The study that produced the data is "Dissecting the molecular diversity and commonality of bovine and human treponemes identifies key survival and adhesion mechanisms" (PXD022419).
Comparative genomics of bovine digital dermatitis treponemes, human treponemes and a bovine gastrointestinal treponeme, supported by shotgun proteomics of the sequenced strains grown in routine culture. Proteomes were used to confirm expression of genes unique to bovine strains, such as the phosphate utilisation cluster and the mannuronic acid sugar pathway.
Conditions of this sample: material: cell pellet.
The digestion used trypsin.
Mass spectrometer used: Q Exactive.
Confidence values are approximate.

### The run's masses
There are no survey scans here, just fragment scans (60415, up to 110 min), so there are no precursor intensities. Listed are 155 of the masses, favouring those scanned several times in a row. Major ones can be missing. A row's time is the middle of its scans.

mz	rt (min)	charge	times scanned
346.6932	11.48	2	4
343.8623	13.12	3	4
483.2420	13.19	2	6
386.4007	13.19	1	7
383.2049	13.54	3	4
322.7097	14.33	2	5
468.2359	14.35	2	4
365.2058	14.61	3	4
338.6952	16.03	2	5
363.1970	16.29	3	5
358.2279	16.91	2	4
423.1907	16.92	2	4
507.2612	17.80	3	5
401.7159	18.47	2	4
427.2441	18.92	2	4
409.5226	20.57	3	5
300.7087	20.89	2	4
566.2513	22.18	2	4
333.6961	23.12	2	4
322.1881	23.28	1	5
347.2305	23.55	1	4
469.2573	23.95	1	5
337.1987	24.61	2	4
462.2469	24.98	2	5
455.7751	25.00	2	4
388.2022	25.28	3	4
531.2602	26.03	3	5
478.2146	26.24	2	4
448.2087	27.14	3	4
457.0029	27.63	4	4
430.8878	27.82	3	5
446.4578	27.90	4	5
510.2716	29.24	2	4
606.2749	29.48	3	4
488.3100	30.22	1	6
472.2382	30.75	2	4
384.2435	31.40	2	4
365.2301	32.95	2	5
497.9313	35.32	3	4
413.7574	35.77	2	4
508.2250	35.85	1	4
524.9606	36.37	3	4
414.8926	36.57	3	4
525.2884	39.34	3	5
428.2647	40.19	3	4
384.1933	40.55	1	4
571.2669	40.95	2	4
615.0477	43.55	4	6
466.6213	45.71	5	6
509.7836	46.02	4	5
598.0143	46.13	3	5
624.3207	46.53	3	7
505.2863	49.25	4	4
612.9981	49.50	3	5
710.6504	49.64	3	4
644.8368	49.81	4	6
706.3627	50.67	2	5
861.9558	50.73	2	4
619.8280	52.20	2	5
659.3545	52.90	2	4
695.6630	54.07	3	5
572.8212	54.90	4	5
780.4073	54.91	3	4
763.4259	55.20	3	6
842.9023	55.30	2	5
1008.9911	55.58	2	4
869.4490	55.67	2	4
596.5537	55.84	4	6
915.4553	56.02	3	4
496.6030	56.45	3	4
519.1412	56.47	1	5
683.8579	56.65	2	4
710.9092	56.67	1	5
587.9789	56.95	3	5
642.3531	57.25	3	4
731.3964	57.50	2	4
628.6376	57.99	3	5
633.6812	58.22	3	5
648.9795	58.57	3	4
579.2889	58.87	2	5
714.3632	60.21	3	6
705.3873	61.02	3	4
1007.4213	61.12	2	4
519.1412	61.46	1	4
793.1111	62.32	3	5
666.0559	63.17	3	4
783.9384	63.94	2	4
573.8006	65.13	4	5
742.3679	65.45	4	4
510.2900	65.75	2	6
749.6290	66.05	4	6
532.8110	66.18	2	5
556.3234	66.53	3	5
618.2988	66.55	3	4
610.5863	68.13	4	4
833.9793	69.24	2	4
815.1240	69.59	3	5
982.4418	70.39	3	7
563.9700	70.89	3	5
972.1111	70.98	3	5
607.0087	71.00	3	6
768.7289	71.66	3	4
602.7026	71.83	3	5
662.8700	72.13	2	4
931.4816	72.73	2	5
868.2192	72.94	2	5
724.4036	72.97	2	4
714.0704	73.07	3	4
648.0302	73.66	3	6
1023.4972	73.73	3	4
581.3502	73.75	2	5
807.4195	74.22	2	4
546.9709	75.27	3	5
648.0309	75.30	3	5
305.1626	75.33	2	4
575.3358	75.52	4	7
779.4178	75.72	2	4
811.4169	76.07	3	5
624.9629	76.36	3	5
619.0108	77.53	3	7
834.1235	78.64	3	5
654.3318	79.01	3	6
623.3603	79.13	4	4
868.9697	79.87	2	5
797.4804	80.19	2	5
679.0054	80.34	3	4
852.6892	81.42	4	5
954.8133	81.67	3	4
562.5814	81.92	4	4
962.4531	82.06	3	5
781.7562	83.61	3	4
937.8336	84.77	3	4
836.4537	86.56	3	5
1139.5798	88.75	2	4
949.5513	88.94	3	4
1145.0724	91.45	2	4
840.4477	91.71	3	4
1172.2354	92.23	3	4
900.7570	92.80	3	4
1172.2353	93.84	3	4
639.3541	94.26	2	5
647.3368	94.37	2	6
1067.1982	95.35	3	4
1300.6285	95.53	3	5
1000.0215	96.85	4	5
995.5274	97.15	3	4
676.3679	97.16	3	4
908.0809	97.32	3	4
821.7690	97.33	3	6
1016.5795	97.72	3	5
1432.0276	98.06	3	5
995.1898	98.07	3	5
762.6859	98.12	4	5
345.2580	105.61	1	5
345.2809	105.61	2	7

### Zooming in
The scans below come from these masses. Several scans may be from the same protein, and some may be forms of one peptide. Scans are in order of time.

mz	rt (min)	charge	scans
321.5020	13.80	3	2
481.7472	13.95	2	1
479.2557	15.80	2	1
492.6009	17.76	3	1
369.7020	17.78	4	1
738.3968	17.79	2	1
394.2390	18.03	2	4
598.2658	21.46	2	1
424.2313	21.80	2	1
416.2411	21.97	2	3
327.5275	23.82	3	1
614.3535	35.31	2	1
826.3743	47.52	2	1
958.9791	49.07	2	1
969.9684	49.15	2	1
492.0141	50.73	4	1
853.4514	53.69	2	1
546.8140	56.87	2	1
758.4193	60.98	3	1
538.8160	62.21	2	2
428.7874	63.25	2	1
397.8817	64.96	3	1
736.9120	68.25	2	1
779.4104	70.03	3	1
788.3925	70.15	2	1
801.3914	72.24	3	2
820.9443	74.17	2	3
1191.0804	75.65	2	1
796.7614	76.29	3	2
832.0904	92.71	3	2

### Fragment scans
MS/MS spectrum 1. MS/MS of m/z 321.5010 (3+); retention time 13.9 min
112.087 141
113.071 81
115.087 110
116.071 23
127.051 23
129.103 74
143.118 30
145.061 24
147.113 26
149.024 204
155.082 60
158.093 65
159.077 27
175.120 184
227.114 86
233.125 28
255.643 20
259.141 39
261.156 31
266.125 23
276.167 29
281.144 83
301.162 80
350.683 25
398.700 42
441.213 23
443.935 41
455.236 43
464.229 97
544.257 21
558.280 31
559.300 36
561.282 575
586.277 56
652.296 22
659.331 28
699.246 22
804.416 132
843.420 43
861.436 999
Call: TGSRPGMTR 99%
Protein: Probable GTP-binding protein EngB (engB, A0A0B7GTM2, Treponema phagedenis)
Labelled peaks: 112.087 imm R-NH3, 127.051 internal-GS-H2O, 145.061 internal-GS, 155.082 internal-PG, 158.093 y1-NH3, 159.077 b2, 175.120 y1, 259.141 y2-NH3, 276.167 y2, 281.144 y5(2+), 301.162 internal-GSR, 350.683 y6-NH3(2+), 464.229 y4, 544.257 y5-NH3, 561.282 y5, 804.416 y7, 843.420 y8-H2O, 861.436 y8

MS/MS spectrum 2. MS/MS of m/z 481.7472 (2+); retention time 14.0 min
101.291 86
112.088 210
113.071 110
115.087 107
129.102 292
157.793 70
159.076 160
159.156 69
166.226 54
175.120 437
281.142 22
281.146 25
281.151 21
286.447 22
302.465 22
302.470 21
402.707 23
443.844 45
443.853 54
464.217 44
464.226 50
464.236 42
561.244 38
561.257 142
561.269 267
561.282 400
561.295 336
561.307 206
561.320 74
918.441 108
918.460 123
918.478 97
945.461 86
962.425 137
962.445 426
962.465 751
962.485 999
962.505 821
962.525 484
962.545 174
The same neutral mass as scan 1, in a different charge state and at about the same time. Recurring here: scan 1's b2, y1, y4, y5 and y5(2+).
Call: TGSRPGMTR 90%
Protein: Probable GTP-binding protein EngB (engB, A0A0B7GTM2, Treponema phagedenis)
Labelled peaks: 112.088 imm R-NH3, 159.076 b2, 175.120 y1, 281.146 y5(2+), 402.707 y7(2+), 464.226 y4, 561.282 y5, 962.485 precursor

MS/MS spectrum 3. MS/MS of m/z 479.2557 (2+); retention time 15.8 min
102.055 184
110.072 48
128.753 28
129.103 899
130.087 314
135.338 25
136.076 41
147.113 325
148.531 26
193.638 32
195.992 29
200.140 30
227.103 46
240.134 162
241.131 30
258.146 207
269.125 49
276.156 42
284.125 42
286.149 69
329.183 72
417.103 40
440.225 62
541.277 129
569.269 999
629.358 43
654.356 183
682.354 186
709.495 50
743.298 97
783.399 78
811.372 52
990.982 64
Call: REPGEIEK 98%
Protein: Probable GTP-binding protein EngB (engB, A0A0B7GTM2, Treponema phagedenis)
Labelled peaks: 102.055 imm E, 129.103 y1-H2O, 130.087 y1-NH3, 147.113 y1, 227.103 internal-EP, 258.146 y2-H2O, 269.125 b2-NH3, 276.156 y2, 284.125 internal-EPG, 286.149 b2, 440.225 b4, 541.277 a5, 569.269 b5, 654.356 a6, 682.354 b6

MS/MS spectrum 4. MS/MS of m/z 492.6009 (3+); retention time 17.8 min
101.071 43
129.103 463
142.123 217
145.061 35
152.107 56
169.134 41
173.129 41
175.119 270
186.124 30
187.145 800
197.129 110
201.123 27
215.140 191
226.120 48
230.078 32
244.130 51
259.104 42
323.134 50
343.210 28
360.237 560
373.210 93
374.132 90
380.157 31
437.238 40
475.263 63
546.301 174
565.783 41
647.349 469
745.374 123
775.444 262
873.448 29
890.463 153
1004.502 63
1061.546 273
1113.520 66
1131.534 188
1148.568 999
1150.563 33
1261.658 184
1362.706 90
Call: ITISGNDKTADGKR 99%
Protein: Phosphocarrier protein HPr (ptsH, A0A0B7GXP8, Treponema phagedenis)
Labelled peaks: 145.061 internal-SG, 173.129 internal-IS-CO, 175.119 y1, 186.124 internal-GK, 187.145 a2, 197.129 b2-H2O, 201.123 internal-IS, 215.140 b2, 230.078 internal-ND, 244.130 internal-DK, 259.104 internal-SGN, 343.210 y3-NH3, 360.237 y3, 374.132 internal-SGND, 475.263 y4, 546.301 y5, 565.783 y11-H2O(2+), 647.349 y6, 775.444 y7, 873.448 y8-NH3, 1061.546 y10, 1131.534 y11-NH3, 1148.568 y11, 1261.658 y12, 1362.706 y13

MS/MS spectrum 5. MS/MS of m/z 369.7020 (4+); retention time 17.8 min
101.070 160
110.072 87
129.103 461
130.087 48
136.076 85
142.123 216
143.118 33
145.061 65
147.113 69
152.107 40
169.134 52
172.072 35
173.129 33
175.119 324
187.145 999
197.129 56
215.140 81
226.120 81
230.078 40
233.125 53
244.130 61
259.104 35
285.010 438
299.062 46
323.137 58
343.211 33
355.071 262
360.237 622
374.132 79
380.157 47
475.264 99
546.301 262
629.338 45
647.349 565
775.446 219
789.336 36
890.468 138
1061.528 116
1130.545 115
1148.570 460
Same neutral mass as scan 4, at another charge and at about the same time. The peaks in common include that scan's y1, y3, y4, y5, y6, y7, y10 and y11.
Call: ITISGNDKTADGKR 99%
Protein: Phosphocarrier protein HPr (ptsH, A0A0B7GXP8, Treponema phagedenis)
Labelled peaks: 145.061 internal-SG, 172.072 internal-GN, 175.119 y1, 187.145 a2, 197.129 b2-H2O, 215.140 b2, 230.078 internal-ND, 244.130 internal-DK, 259.104 internal-SGN, 343.211 y3-NH3, 360.237 y3, 374.132 internal-SGND, 475.264 y4, 546.301 y5, 629.338 y6-H2O, 647.349 y6, 775.446 y7, 890.468 y8, 1061.528 y10, 1148.570 y11

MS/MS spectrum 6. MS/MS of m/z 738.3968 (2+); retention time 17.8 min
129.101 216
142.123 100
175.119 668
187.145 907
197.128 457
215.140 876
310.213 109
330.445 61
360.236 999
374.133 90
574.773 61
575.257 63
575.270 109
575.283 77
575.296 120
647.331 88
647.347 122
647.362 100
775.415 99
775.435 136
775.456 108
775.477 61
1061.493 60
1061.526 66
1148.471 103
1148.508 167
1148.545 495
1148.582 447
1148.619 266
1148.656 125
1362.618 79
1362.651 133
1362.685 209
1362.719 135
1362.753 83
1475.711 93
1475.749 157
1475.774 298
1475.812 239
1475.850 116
The same neutral mass as scan 5, in a different charge state and at about the same time. Shared peaks include that scan's b2, y1, y3, y6, y7, y10 and y11.
Call: ITISGNDKTADGKR 99%
Protein: Phosphocarrier protein HPr (ptsH, A0A0B7GXP8, Treponema phagedenis)
Labelled peaks: 175.119 y1, 187.145 a2, 197.128 b2-H2O, 215.140 b2, 310.213 b3-H2O, 360.236 y3, 374.133 internal-SGND, 647.347 y6, 775.435 y7, 1061.526 y10, 1148.582 y11, 1362.685 y13, 1475.774 precursor

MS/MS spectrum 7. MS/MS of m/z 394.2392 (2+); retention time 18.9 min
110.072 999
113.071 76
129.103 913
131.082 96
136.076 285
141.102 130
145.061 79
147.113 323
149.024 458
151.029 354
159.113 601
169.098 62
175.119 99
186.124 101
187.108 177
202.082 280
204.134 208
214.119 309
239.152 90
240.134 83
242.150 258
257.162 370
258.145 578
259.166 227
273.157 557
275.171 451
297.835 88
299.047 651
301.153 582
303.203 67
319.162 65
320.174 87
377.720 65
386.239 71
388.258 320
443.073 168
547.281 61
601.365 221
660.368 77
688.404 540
Call: VSGGVIQK 99%
Protein: Probable GTP-binding protein EngB (engB, A0A0B7GTM2, Treponema phagedenis)
Labelled peaks: 129.103 y1-H2O, 147.113 y1, 159.113 a2, 169.098 b2-H2O, 187.108 b2, 202.082 internal-SGG, 214.119 internal-GGV, 257.162 y2-H2O, 258.145 y2-NH3, 273.157 a4, 275.171 y2, 301.153 b4, 388.258 y3, 601.365 y6, 688.404 y7

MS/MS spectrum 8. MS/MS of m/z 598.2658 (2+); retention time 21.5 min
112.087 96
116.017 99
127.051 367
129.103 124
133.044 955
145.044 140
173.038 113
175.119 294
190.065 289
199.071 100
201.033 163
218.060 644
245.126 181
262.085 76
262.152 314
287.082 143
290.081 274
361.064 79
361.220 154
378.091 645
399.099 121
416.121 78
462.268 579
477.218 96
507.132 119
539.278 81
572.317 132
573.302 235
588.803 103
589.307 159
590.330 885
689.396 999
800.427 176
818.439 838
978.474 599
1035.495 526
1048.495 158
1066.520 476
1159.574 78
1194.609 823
Call: C(+57.02)GC(+57.02)EVQTVSR 99%
Protein: Helix-turn-helix domain-containing protein (FUT82_01305, A0A5C0RKT7, Treponema phagedenis)
Labelled peaks: 112.087 imm R-NH3, 133.044 a1, 175.119 y1, 190.065 a2, 218.060 b2, 245.126 y2-NH3, 262.085 internal-C(+57.02)E-CO, 262.152 y2, 290.081 internal-C(+57.02)E, 361.220 y3, 378.091 b3, 462.268 y4, 507.132 b4, 572.317 y5-H2O, 573.302 y5-NH3, 590.330 y5, 689.396 y6, 800.427 y7-H2O, 818.439 y7, 978.474 y8, 1035.495 y9

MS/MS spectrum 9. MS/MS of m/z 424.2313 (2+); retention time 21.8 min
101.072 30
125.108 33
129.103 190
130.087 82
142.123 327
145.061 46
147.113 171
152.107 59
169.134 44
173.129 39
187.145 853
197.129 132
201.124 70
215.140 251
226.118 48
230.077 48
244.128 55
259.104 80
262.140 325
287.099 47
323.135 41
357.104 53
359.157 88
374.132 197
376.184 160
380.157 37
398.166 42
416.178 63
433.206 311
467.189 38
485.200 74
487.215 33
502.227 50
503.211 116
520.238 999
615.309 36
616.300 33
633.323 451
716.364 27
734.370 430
Compared with scan 5, the neutral mass is about 628.33 Da lighter. Shared peaks include scan 5's b2. Moved by the same mass: scan 5's y7 to 147.113 (y1 here), y8 to 262.140 (y2 here), y10 to 433.206 (y4 here), y11 to 520.238 (y5 here).
Call: ITISGNDK 99%
Protein: Phosphocarrier protein HPr (ptsH, A0A0B7GXP8, Treponema phagedenis)
Labelled peaks: 129.103 y1-H2O, 130.087 y1-NH3, 145.061 internal-SG, 147.113 y1, 173.129 internal-IS-CO, 187.145 a2, 197.129 b2-H2O, 201.124 internal-IS, 215.140 b2, 230.077 internal-ND, 244.128 y2-H2O, 259.104 internal-SGN, 262.140 y2, 287.099 internal-GND, 359.157 y3-NH3, 374.132 internal-SGND, 376.184 y3, 416.178 y4-NH3, 433.206 y4, 502.227 y5-H2O, 503.211 y5-NH3, 520.238 y5, 615.309 y6-H2O, 616.300 y6-NH3, 633.323 y6, 716.364 y7-H2O, 734.370 y7

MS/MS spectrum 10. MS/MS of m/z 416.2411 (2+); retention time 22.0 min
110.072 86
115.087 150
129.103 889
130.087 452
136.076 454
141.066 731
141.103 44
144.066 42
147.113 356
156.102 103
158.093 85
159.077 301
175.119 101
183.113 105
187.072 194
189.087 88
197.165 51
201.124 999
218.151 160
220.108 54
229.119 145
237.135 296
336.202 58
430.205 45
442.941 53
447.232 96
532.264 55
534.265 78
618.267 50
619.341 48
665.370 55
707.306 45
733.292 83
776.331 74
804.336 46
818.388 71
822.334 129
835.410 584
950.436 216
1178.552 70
Call: no reliable match

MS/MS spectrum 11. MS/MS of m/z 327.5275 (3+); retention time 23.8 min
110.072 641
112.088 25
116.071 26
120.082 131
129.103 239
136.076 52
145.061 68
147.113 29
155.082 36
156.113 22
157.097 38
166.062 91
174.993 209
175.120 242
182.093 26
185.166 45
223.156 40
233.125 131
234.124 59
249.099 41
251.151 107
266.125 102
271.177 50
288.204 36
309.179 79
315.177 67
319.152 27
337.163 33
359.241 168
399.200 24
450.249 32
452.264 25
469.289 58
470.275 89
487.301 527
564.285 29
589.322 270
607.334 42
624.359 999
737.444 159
Call: SGVIHQALR 99%
Protein: Glutamate racemase (murI, A0A0B7GWP5, Treponema phagedenis)
Labelled peaks: 110.072 imm H, 112.088 imm R-NH3, 129.103 internal-GV-CO, 145.061 b2, 157.097 internal-GV, 175.120 y1, 223.156 internal-IH-CO, 251.151 internal-IH, 266.125 internal-HQ, 271.177 y2-NH3, 288.204 y2, 337.163 internal-HQA, 359.241 y3, 450.249 internal-IHQA, 469.289 y4-H2O, 470.275 y4-NH3, 487.301 y4, 607.334 y5-NH3, 624.359 y5, 737.444 y6

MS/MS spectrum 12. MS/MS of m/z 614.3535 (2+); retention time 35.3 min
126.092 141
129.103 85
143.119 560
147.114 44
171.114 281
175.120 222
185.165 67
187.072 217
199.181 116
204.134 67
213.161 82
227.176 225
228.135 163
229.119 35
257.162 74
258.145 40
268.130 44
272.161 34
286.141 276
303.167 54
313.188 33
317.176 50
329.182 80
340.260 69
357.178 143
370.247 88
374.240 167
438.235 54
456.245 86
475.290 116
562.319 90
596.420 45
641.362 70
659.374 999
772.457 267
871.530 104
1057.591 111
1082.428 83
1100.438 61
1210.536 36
Call: AVLGEVDVAGVAK 90%
Protein: Aspartokinase (SAMN04487977_1019, A0A1H8ZKV4, Treponema bryantii)
Labelled peaks: 129.103 y1-H2O, 143.119 a2, 147.114 y1, 171.114 b2, 185.165 internal-VL-CO, 187.072 internal-GE, 213.161 internal-VL, 228.135 internal-VAG, 229.119 internal-EV, 268.130 internal-GEV-H2O, 286.141 internal-GEV, 374.240 y4, 641.362 y7-H2O, 659.374 y7, 1057.591 y11

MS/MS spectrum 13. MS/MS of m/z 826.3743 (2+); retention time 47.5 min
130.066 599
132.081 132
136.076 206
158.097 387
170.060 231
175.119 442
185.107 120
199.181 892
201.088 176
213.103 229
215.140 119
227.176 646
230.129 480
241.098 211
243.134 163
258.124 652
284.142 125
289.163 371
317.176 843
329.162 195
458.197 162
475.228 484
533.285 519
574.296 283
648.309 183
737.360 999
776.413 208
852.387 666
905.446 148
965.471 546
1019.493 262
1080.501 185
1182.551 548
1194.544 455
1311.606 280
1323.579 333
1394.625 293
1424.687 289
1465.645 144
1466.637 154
Call: WAAENDIDYVGENR 99%
Protein: Helix-turn-helix domain-containing protein (FUT82_01305, A0A5C0RKT7, Treponema phagedenis)
Labelled peaks: 136.076 imm Y, 175.119 y1, 201.088 internal-AE, 230.129 a2, 258.124 b2, 289.163 y2, 329.162 b3, 475.228 y4, 574.296 y5, 737.360 y6, 852.387 y7, 965.471 y8, 1080.501 y9, 1194.544 y10, 1323.579 y11, 1394.625 y12, 1465.645 y13, 1466.637 y13 M+1
Likely co-fragmented peptide: LILEYNEKDTWAR/2 at m/z 825.93, with 227.176 b2, 533.285 y4, 648.309 y5, 905.446 y7, 1019.493 y8, 1182.551 y9, 1311.606 y10, 1424.687 y11

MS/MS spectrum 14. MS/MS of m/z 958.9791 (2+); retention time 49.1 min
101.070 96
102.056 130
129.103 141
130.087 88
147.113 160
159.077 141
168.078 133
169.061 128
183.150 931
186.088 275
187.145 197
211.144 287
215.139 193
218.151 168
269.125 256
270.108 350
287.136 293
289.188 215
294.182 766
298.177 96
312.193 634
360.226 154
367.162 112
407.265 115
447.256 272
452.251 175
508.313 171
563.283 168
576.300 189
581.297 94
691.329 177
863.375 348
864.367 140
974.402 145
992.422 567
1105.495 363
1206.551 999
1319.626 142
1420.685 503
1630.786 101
Call: QGTPITITIEGDDESAAAK 99%
Protein: Phosphocarrier protein HPr (ptsH, A0A0B7GXP8, Treponema phagedenis)
Labelled peaks: 101.070 a1, 102.056 imm E, 129.103 y1-H2O, 130.087 y1-NH3, 147.113 y1, 159.077 internal-GT, 168.078 b2-H2O, 169.061 b2-NH3, 183.150 internal-PI-CO, 186.088 b2, 187.145 internal-IT-CO, 211.144 internal-PI, 215.139 internal-IT, 218.151 y2, 269.125 b3-H2O, 270.108 b3-NH3, 287.136 b3, 289.188 y3, 294.182 internal-TPI-H2O, 312.193 internal-TPI, 360.226 y4, 367.162 b4-NH3, 447.256 y5, 576.300 y6, 581.297 b6-NH3, 691.329 y7, 863.375 y9, 974.402 y10-H2O, 992.422 y10, 1105.495 y11, 1206.551 y12, 1319.626 y13, 1420.685 y14

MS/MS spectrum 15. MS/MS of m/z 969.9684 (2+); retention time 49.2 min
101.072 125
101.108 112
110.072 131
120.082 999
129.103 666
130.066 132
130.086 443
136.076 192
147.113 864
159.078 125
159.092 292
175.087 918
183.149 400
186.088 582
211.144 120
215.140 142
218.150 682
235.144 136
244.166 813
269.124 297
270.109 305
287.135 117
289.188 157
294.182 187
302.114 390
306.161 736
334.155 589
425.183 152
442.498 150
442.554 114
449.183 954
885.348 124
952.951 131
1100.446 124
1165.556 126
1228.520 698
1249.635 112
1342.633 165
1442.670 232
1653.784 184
Call: QGTPITITIEGDDESAAAK plus a sodium ion in place of a proton (+21.982 Da), site not determined 40%
Protein: Phosphocarrier protein HPr (ptsH, A0A0B7GXP8, Treponema phagedenis), if the peptide is right
Labelled peaks: 101.072 a1, 101.108 imm K, 129.103 y1-H2O, 130.086 y1-NH3, 147.113 y1, 186.088 b2, 218.150 y2, 269.124 b3-H2O, 270.109 b3-NH3, 287.135 b3, 289.188 y3, 885.348 y9, 1228.520 y12, 1442.670 y14

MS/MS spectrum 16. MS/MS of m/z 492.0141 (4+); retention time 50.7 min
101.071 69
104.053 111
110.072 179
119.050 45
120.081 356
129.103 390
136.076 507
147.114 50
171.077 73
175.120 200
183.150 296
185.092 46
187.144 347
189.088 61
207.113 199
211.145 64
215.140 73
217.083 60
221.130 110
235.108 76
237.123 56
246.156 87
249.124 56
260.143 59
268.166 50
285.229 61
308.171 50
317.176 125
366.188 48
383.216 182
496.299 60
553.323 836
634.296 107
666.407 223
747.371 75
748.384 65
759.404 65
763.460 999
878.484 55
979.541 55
Call: MKTFTYTITDPIGIHAR 99%
Protein: Phosphocarrier protein HPr (ptsH, A0A0B7GXP8, Treponema phagedenis)
Labelled peaks: 104.053 imm M, 110.072 imm H, 120.081 imm F, 136.076 imm Y, 175.120 y1, 183.150 internal-PI-CO, 187.144 internal-TI-CO, 189.088 internal-TD-CO, 211.145 internal-PI, 215.140 internal-TI, 217.083 internal-TD, 221.130 internal-TF-CO, 246.156 y2, 249.124 internal-TF, 260.143 b2, 268.166 internal-PIG, 308.171 internal-GIH, 366.188 y3-NH3, 383.216 y3, 496.299 y4, 553.323 y5, 666.407 y6, 763.460 y7, 878.484 y8, 979.541 y9

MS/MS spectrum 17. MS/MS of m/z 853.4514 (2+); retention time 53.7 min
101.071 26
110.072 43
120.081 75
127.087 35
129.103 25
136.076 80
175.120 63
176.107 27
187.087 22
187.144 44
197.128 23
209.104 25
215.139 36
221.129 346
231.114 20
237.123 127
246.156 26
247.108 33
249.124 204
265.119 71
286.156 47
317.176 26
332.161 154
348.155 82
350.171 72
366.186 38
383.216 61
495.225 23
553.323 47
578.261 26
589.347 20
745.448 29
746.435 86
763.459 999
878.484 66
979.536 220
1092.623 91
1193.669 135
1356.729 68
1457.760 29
Compared with scan 16, the neutral mass is about 259.14 Da lighter. Recurring here: that scan's y1, y2, y3, y5, y7, y8 and y9.
Call: TFTYTITDPIGIHAR 99%
Protein: Phosphocarrier protein HPr (ptsH, A0A0B7GXP8, Treponema phagedenis)
Labelled peaks: 110.072 imm H, 120.081 imm F, 136.076 imm Y, 175.120 y1, 187.144 internal-TI-CO, 197.128 internal-TI-H2O, 209.104 internal-HA, 215.139 internal-TI, 221.129 a2, 231.114 b2-H2O, 237.123 internal-TY-CO, 246.156 y2, 247.108 internal-TY-H2O, 249.124 b2, 265.119 internal-TY, 332.161 b3-H2O, 350.171 b3, 366.186 y3-NH3, 383.216 y3, 495.225 b4-H2O, 553.323 y5, 589.347 internal-PIGIHA, 746.435 y7-NH3, 763.459 y7, 878.484 y8, 979.536 y9, 1092.623 y10, 1193.669 y11, 1356.729 y12, 1457.760 y13

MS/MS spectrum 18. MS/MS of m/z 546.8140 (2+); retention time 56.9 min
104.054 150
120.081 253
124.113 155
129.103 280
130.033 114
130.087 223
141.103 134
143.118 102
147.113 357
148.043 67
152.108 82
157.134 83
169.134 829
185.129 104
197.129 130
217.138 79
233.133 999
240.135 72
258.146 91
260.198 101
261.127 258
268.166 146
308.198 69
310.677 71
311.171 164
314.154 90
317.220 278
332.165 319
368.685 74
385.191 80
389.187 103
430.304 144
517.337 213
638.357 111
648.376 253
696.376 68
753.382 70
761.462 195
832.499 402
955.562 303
Call: M(+15.99)IAIMSLGIK 99%
Protein: Phosphocarrier protein HPr (ptsH, A0A0B7GXP8, Treponema phagedenis)
Labelled peaks: 104.054 imm M, 129.103 y1-H2O, 130.087 y1-NH3, 147.113 y1, 157.134 internal-IA-CO, 185.129 internal-IA, 197.129 b2-CH4SO, 233.133 a2, 240.135 internal-SLG-H2O, 258.146 internal-SLG, 260.198 y2, 261.127 b2, 268.166 b3-CH4SO, 314.154 b3-H2O, 317.220 y3, 332.165 b3, 389.187 internal-MSLG, 430.304 y4, 517.337 y5, 648.376 y6, 761.462 y7, 832.499 y8

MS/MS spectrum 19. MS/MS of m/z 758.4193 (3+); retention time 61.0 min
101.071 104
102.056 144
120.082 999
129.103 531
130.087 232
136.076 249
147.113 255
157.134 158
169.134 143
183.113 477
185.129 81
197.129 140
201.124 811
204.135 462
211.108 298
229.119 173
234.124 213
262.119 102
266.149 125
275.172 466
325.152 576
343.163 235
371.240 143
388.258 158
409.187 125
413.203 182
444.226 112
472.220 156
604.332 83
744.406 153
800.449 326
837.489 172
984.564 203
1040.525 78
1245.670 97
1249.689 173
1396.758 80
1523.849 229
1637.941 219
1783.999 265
Call: EVNFFLVNRPSAVPVSEIAGK 99%
Protein: Probable GTP-binding protein EngB (engB, A0A0B7GTM2, Treponema phagedenis)
Labelled peaks: 102.056 a1, 120.082 imm F, 129.103 y1-H2O, 130.087 y1-NH3, 147.113 y1, 157.134 internal-IA-CO, 169.134 internal-VP-CO, 185.129 internal-IA, 197.129 internal-VP, 201.124 a2, 204.135 y2, 211.108 b2-H2O, 229.119 b2, 234.124 internal-NF-CO, 262.119 internal-NF, 275.172 y3, 325.152 b3-H2O, 343.163 b3, 388.258 y4, 409.187 internal-NFF, 413.203 internal-PVSE, 472.220 b4-H2O, 604.332 y6, 800.449 y8, 1523.849 y15, 1783.999 y17

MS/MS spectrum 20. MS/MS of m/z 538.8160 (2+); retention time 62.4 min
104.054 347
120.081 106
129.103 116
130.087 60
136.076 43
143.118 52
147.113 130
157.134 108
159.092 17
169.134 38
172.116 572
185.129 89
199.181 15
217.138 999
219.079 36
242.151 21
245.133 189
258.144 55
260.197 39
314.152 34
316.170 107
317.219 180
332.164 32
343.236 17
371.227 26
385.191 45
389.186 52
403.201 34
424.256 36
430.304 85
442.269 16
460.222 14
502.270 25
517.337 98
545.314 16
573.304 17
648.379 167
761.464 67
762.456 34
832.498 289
Against scan 18, the neutral mass is about 16.00 Da lighter. The peaks in common include that scan's y1, y2, y3, y4, y5, y6, y7 and y8. Moved by the same mass: that scan's b2 to 245.133, b3 to 316.170.
Call: MIAIMSLGIK 99%
Protein: Phosphocarrier protein HPr (ptsH, A0A0B7GXP8, Treponema phagedenis)
Labelled peaks: 104.054 imm M, 129.103 y1-H2O, 130.087 y1-NH3, 147.113 y1, 157.134 internal-IA-CO, 185.129 internal-IA, 217.138 a2, 219.079 internal-MS, 245.133 b2, 258.144 internal-SLG, 260.197 y2, 314.152 internal-IMS-H2O, 316.170 b3, 317.219 y3, 332.164 internal-IMS, 371.227 internal-SLGI, 389.186 internal-MSLG, 403.201 internal-AIMS, 430.304 y4, 517.337 y5, 648.379 y6, 761.464 y7, 832.498 y8

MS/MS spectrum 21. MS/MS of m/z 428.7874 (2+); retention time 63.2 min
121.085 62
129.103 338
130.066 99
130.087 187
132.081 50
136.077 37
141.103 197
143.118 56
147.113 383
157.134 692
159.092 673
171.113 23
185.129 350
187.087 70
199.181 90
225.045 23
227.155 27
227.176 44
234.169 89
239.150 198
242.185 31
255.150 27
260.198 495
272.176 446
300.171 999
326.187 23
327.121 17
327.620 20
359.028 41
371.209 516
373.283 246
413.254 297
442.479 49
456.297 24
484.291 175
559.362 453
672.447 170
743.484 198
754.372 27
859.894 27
Call: LAIWLLK 99%
Protein: Cytidylate kinase (cmk, A0A0B7GWB0, Treponema phagedenis)
Labelled peaks: 129.103 y1-H2O, 130.087 y1-NH3, 147.113 y1, 157.134 a2, 159.092 imm W, 185.129 b2, 199.181 internal-LL-CO, 227.176 internal-LL, 242.185 y2-H2O, 260.198 y2, 272.176 internal-IW-CO, 300.171 internal-IW, 371.209 internal-AIW, 373.283 y3, 413.254 internal-IWL, 456.297 a4, 484.291 b4, 559.362 y4, 672.447 y5, 743.484 y6

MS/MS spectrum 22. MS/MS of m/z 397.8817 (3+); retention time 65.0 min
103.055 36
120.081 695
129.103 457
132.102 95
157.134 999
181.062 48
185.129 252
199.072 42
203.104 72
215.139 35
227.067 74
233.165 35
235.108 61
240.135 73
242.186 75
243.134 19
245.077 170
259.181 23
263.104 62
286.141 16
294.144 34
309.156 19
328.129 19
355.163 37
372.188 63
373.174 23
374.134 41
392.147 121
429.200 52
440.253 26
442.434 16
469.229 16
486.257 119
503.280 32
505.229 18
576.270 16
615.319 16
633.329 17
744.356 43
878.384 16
Call: AIEDFLKENL 99%
Protein: Phosphocarrier protein HPr (ptsH, A0A0B7GXP8, Treponema phagedenis)
Labelled peaks: 120.081 imm F, 132.102 y1, 157.134 a2, 185.129 b2, 215.139 internal-IE-CO, 227.067 internal-ED-H2O, 235.108 internal-DF-CO, 242.186 internal-LK, 243.134 internal-IE, 245.077 internal-ED, 263.104 internal-DF, 372.188 internal-KEN, 374.134 internal-EDF-H2O, 392.147 internal-EDF, 429.200 b4, 486.257 y4-NH3, 503.280 y4, 505.229 internal-IEDF, 576.270 b5

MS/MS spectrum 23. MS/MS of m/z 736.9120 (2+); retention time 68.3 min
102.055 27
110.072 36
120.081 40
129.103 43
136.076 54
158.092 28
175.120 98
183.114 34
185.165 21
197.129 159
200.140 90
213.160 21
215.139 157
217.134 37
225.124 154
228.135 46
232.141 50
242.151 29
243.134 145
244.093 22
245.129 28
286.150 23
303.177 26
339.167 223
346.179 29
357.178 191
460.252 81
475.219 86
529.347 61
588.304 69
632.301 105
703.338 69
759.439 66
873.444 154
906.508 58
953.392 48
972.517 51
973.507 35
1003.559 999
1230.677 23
Call: ELNIPFTEIIQR 99%
Protein: Cytidylate kinase (cmk, A0A0B7GWB0, Treponema phagedenis)
Labelled peaks: 102.055 a1, 120.081 imm F, 158.092 y1-NH3, 175.120 y1, 200.140 internal-LN-CO, 215.139 a2, 217.134 internal-PF-CO, 225.124 b2-H2O, 228.135 internal-LN, 242.151 internal-IQ, 243.134 b2, 245.129 internal-PF, 286.150 y2-NH3, 303.177 y2, 339.167 b3-H2O, 346.179 internal-PFT, 357.178 b3, 475.219 internal-PFTE, 529.347 y4, 588.304 internal-PFTEI, 759.439 y6, 906.508 y7, 1003.559 y8, 1230.677 y10
Likely co-fragmented peptide: SSC(+57.02)M(+15.99)PVM(+15.99)GVAAIVGLAGDVEGR/3 at m/z 736.69, with 232.141 y2, 460.252 y4, 632.301 y6, 703.338 y7, 873.444 y9, 972.517 y10

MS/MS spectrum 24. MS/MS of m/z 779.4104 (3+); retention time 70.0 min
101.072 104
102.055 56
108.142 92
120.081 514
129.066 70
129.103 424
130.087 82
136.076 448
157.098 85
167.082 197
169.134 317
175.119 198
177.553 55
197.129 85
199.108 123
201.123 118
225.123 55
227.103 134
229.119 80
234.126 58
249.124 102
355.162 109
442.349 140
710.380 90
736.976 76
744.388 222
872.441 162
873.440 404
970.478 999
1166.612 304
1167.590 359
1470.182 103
Call: GAVKPEQYPSLPVPEFAFFGR 90%
Protein: Probable GTP-binding protein EngB (engB, A0A0B7GTM2, Treponema phagedenis)
Labelled peaks: 101.072 a2, 102.055 imm E, 120.081 imm F, 129.066 b2, 136.076 imm Y, 169.134 internal-PV-CO, 175.119 y1, 197.129 internal-PV, 199.108 internal-PE-CO, 201.123 internal-SL, 227.103 internal-PE, 355.162 internal-PEQ, 710.380 b7, 744.388 y6, 873.440 b8, 970.478 y8, 1166.612 y10

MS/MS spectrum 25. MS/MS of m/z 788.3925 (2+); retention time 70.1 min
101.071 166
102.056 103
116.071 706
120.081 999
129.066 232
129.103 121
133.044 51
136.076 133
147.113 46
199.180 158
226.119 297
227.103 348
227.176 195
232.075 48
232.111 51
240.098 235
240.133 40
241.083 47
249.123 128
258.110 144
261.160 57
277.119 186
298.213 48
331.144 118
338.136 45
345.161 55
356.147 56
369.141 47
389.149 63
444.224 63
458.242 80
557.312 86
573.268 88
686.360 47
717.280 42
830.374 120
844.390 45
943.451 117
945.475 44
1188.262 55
Call: ILAC(+57.02)VEEQLFEQP 99%
Protein: Probable GTP-binding protein EngB (engB, A0A0B7GTM2, Treponema phagedenis)
Labelled peaks: 101.071 imm Q, 102.056 imm E, 116.071 y1, 120.081 imm F, 133.044 imm C(cam), 199.180 a2, 226.119 y2-H2O, 227.103 y2-NH3, 227.176 b2, 232.075 internal-AC(+57.02), 240.098 internal-EQ-H2O, 249.123 internal-FE-CO, 258.110 internal-EQ, 261.160 internal-LF, 277.119 internal-FE, 298.213 b3, 331.144 internal-AC(+57.02)V, 345.161 internal-LAC(+57.02), 356.147 y3-NH3, 389.149 internal-C(+57.02)VE, 444.224 internal-LAC(+57.02)V, 458.242 b4, 557.312 b5, 686.360 b6, 943.451 b8

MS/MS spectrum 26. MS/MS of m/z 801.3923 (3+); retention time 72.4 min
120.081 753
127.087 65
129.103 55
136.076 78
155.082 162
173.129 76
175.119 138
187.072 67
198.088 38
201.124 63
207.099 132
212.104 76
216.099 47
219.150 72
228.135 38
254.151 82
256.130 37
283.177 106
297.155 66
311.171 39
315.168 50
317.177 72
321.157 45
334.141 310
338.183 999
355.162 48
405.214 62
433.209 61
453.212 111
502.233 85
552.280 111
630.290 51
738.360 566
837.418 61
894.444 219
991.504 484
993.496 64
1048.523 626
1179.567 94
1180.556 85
Call: no peptide assigned
Part of the spectrum fits: ADFVQSVSISSTMGPGVWVDYR/3 at m/z 801.06, with 175.119 y1, 187.072 b2, 334.141 b3, 338.183 y2, 433.209 b4, 453.212 y3, 552.280 y4, 738.360 y5, 894.444 y7, 991.504 y8, 1048.523 y9, 1179.567 y10

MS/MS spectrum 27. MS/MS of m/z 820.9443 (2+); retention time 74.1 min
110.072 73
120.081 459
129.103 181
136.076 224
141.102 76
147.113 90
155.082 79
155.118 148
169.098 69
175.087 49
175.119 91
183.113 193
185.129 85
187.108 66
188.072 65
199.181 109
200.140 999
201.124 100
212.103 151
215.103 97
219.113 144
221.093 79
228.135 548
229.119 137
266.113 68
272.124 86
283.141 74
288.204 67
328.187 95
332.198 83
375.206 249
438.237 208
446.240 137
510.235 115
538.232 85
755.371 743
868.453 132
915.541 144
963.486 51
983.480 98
Call: NIFALVDLPGYGYAK 99%
Protein: Probable GTP-binding protein EngB (engB, A0A0B7GTM2, Treponema phagedenis)
Labelled peaks: 120.081 imm F, 129.103 y1-H2O, 136.076 imm Y, 147.113 y1, 155.082 internal-PG, 185.129 internal-AL, 187.108 internal-VD-CO, 200.140 a2, 201.124 y2-NH3, 215.103 internal-VD, 219.113 internal-FA, 221.093 internal-GY, 228.135 b2, 229.119 internal-DL, 328.187 internal-LVD, 332.198 internal-IFA, 375.206 b3, 438.237 y4, 446.240 b4, 538.232 internal-PGYGY, 755.371 y7, 868.453 y8, 983.480 y9

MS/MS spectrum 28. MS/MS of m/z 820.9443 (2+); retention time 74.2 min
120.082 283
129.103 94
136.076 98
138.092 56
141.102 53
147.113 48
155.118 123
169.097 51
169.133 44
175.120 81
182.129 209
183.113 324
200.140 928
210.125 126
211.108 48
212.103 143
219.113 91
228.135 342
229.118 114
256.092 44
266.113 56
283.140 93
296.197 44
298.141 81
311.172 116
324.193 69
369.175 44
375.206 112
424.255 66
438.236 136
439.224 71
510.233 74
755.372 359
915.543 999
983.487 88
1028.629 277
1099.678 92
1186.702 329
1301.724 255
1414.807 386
Same precursor as scan 27 and at about the same time. Shared peaks include scan 27's b2, b3, y1, y4, y7 and y9.
Call: NIFALVDLPGYGYAK 90%
Protein: Probable GTP-binding protein EngB (engB, A0A0B7GTM2, Treponema phagedenis)
Labelled peaks: 120.082 imm F, 129.103 y1-H2O, 136.076 imm Y, 147.113 y1, 200.140 a2, 210.125 b2-H2O, 211.108 b2-NH3, 228.135 b2, 375.206 b3, 438.236 y4, 755.372 y7, 983.487 y9
Likely co-fragmented peptide: QVLDSALPVNILGFR/2 at m/z 821.48, with 175.120 y1, 915.543 y8, 1028.629 y9, 1186.702 y11, 1301.724 y12, 1414.807 y13

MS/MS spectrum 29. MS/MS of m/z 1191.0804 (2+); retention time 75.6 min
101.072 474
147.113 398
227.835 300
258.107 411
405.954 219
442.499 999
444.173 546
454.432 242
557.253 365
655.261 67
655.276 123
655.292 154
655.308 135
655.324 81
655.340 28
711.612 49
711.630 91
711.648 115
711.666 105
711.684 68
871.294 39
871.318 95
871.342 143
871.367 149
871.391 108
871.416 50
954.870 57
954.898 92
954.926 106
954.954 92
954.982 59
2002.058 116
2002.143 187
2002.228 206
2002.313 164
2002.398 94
Call: ADQELIAQIEDGLITDSYEEK at M+1 85%
Protein: Glutamate racemase (murI, A0A0B7GWP5, Treponema phagedenis)
Labelled peaks: 101.072 imm Q, 147.113 y1, 444.173 b4, 557.253 b5, 655.292 y5, 871.367 y7

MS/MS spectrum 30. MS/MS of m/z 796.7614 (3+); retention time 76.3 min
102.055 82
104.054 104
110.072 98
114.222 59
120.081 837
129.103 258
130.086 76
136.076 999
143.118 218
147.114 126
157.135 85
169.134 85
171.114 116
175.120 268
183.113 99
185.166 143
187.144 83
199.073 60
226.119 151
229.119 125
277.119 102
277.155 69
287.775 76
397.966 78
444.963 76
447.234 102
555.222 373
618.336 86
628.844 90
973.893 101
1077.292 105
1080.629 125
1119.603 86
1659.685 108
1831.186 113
Call: no peptide assigned

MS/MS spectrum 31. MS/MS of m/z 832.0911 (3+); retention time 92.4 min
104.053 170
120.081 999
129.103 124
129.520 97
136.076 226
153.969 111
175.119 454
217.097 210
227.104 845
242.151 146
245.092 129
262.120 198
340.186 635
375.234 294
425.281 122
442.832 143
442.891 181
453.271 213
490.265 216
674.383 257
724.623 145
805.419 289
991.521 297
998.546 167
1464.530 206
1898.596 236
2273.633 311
Call: FNPEIIIVAC(+57.02)NTMSVMALDSLR 90%
Protein: Glutamate racemase (murI, A0A0B7GWP5, Treponema phagedenis)
Labelled peaks: 104.053 imm M, 120.081 imm F, 175.119 y1, 227.104 internal-PE, 245.092 b2-NH3, 262.120 b2, 340.186 internal-PEI, 375.234 y3, 453.271 internal-PEII, 490.265 y4, 674.383 y6, 805.419 y7, 991.521 y9

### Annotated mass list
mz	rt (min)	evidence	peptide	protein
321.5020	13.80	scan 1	TGSRPGMTR	engB
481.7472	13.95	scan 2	TGSRPGMTR	engB
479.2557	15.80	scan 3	REPGEIEK	engB
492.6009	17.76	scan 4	ITISGNDKTADGKR	ptsH
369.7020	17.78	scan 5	ITISGNDKTADGKR	ptsH
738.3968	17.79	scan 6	ITISGNDKTADGKR	ptsH
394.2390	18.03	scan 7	VSGGVIQK	engB
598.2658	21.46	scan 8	C(+57.02)GC(+57.02)EVQTVSR	Helix-turn-helix domain-containing protein (A0A5C0RKT7)
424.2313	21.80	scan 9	ITISGNDK	ptsH
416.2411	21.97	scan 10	no label	-
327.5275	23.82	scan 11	SGVIHQALR	murI
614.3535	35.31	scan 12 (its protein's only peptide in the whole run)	AVLGEVDVAGVAK	Aspartokinase (A0A1H8ZKV4) (rests on one peptide)
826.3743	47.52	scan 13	WAAENDIDYVGENR	Helix-turn-helix domain-containing protein (A0A5C0RKT7)
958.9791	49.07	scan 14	QGTPITITIEGDDESAAAK	ptsH
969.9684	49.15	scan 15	QGTPITITIEGDDESAAAK with a sodium ion in place of a proton (+21.982 Da) (unlocalised) (only a guess)	ptsH, if the peptide is right
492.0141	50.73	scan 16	MKTFTYTITDPIGIHAR	ptsH
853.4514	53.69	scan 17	TFTYTITDPIGIHAR	ptsH
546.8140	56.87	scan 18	M(+15.99)IAIMSLGIK	ptsH
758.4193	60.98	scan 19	EVNFFLVNRPSAVPVSEIAGK	engB
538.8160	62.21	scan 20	MIAIMSLGIK	ptsH
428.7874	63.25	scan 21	LAIWLLK	cmk
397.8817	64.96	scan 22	AIEDFLKENL	ptsH
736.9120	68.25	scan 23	ELNIPFTEIIQR	cmk
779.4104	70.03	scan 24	GAVKPEQYPSLPVPEFAFFGR	engB
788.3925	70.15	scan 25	ILAC(+57.02)VEEQLFEQP	engB
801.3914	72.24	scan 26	no label	-
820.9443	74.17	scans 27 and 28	NIFALVDLPGYGYAK	engB
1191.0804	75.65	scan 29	ADQELIAQIEDGLITDSYEEK at M+1	murI
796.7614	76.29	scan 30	no label	-
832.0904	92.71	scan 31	FNPEIIIVAC(+57.02)NTMSVMALDSLR	murI

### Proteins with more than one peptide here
- Scans 1, 2, 3, 7, 19, 24, 25, 27 and 28: 7 peptides of Probable GTP-binding protein EngB (engB, A0A0B7GTM2, Treponema phagedenis). These scans cover residues 13-33, 54-83, 85-107, 133-140 and 200-212 of its 212 residues.
- Scans 4, 5, 6, 9, 14, 16, 17, 18, 20 and 22: 7 peptides of Phosphocarrier protein HPr (ptsH, A0A0B7GXP8, Treponema phagedenis). These scans cover residues 9-25 and 41-93 of its 93 residues. Scan 15 may belong here too.
- Scans 8 and 13: 2 peptides of Helix-turn-helix domain-containing protein (FUT82_01305, A0A5C0RKT7, Treponema phagedenis). These scans cover residues 15-38 of its 67 residues.
- Scans 11, 29 and 31: 3 peptides of Glutamate racemase (murI, A0A0B7GWP5, Treponema phagedenis). These scans cover residues 69-90, 147-167 and 215-223 of its 267 residues.
- Scans 21 and 23: 2 peptides of Cytidylate kinase (cmk, A0A0B7GWB0, Treponema phagedenis). These scans cover residues 51-62 and 92-98 of its 189 residues.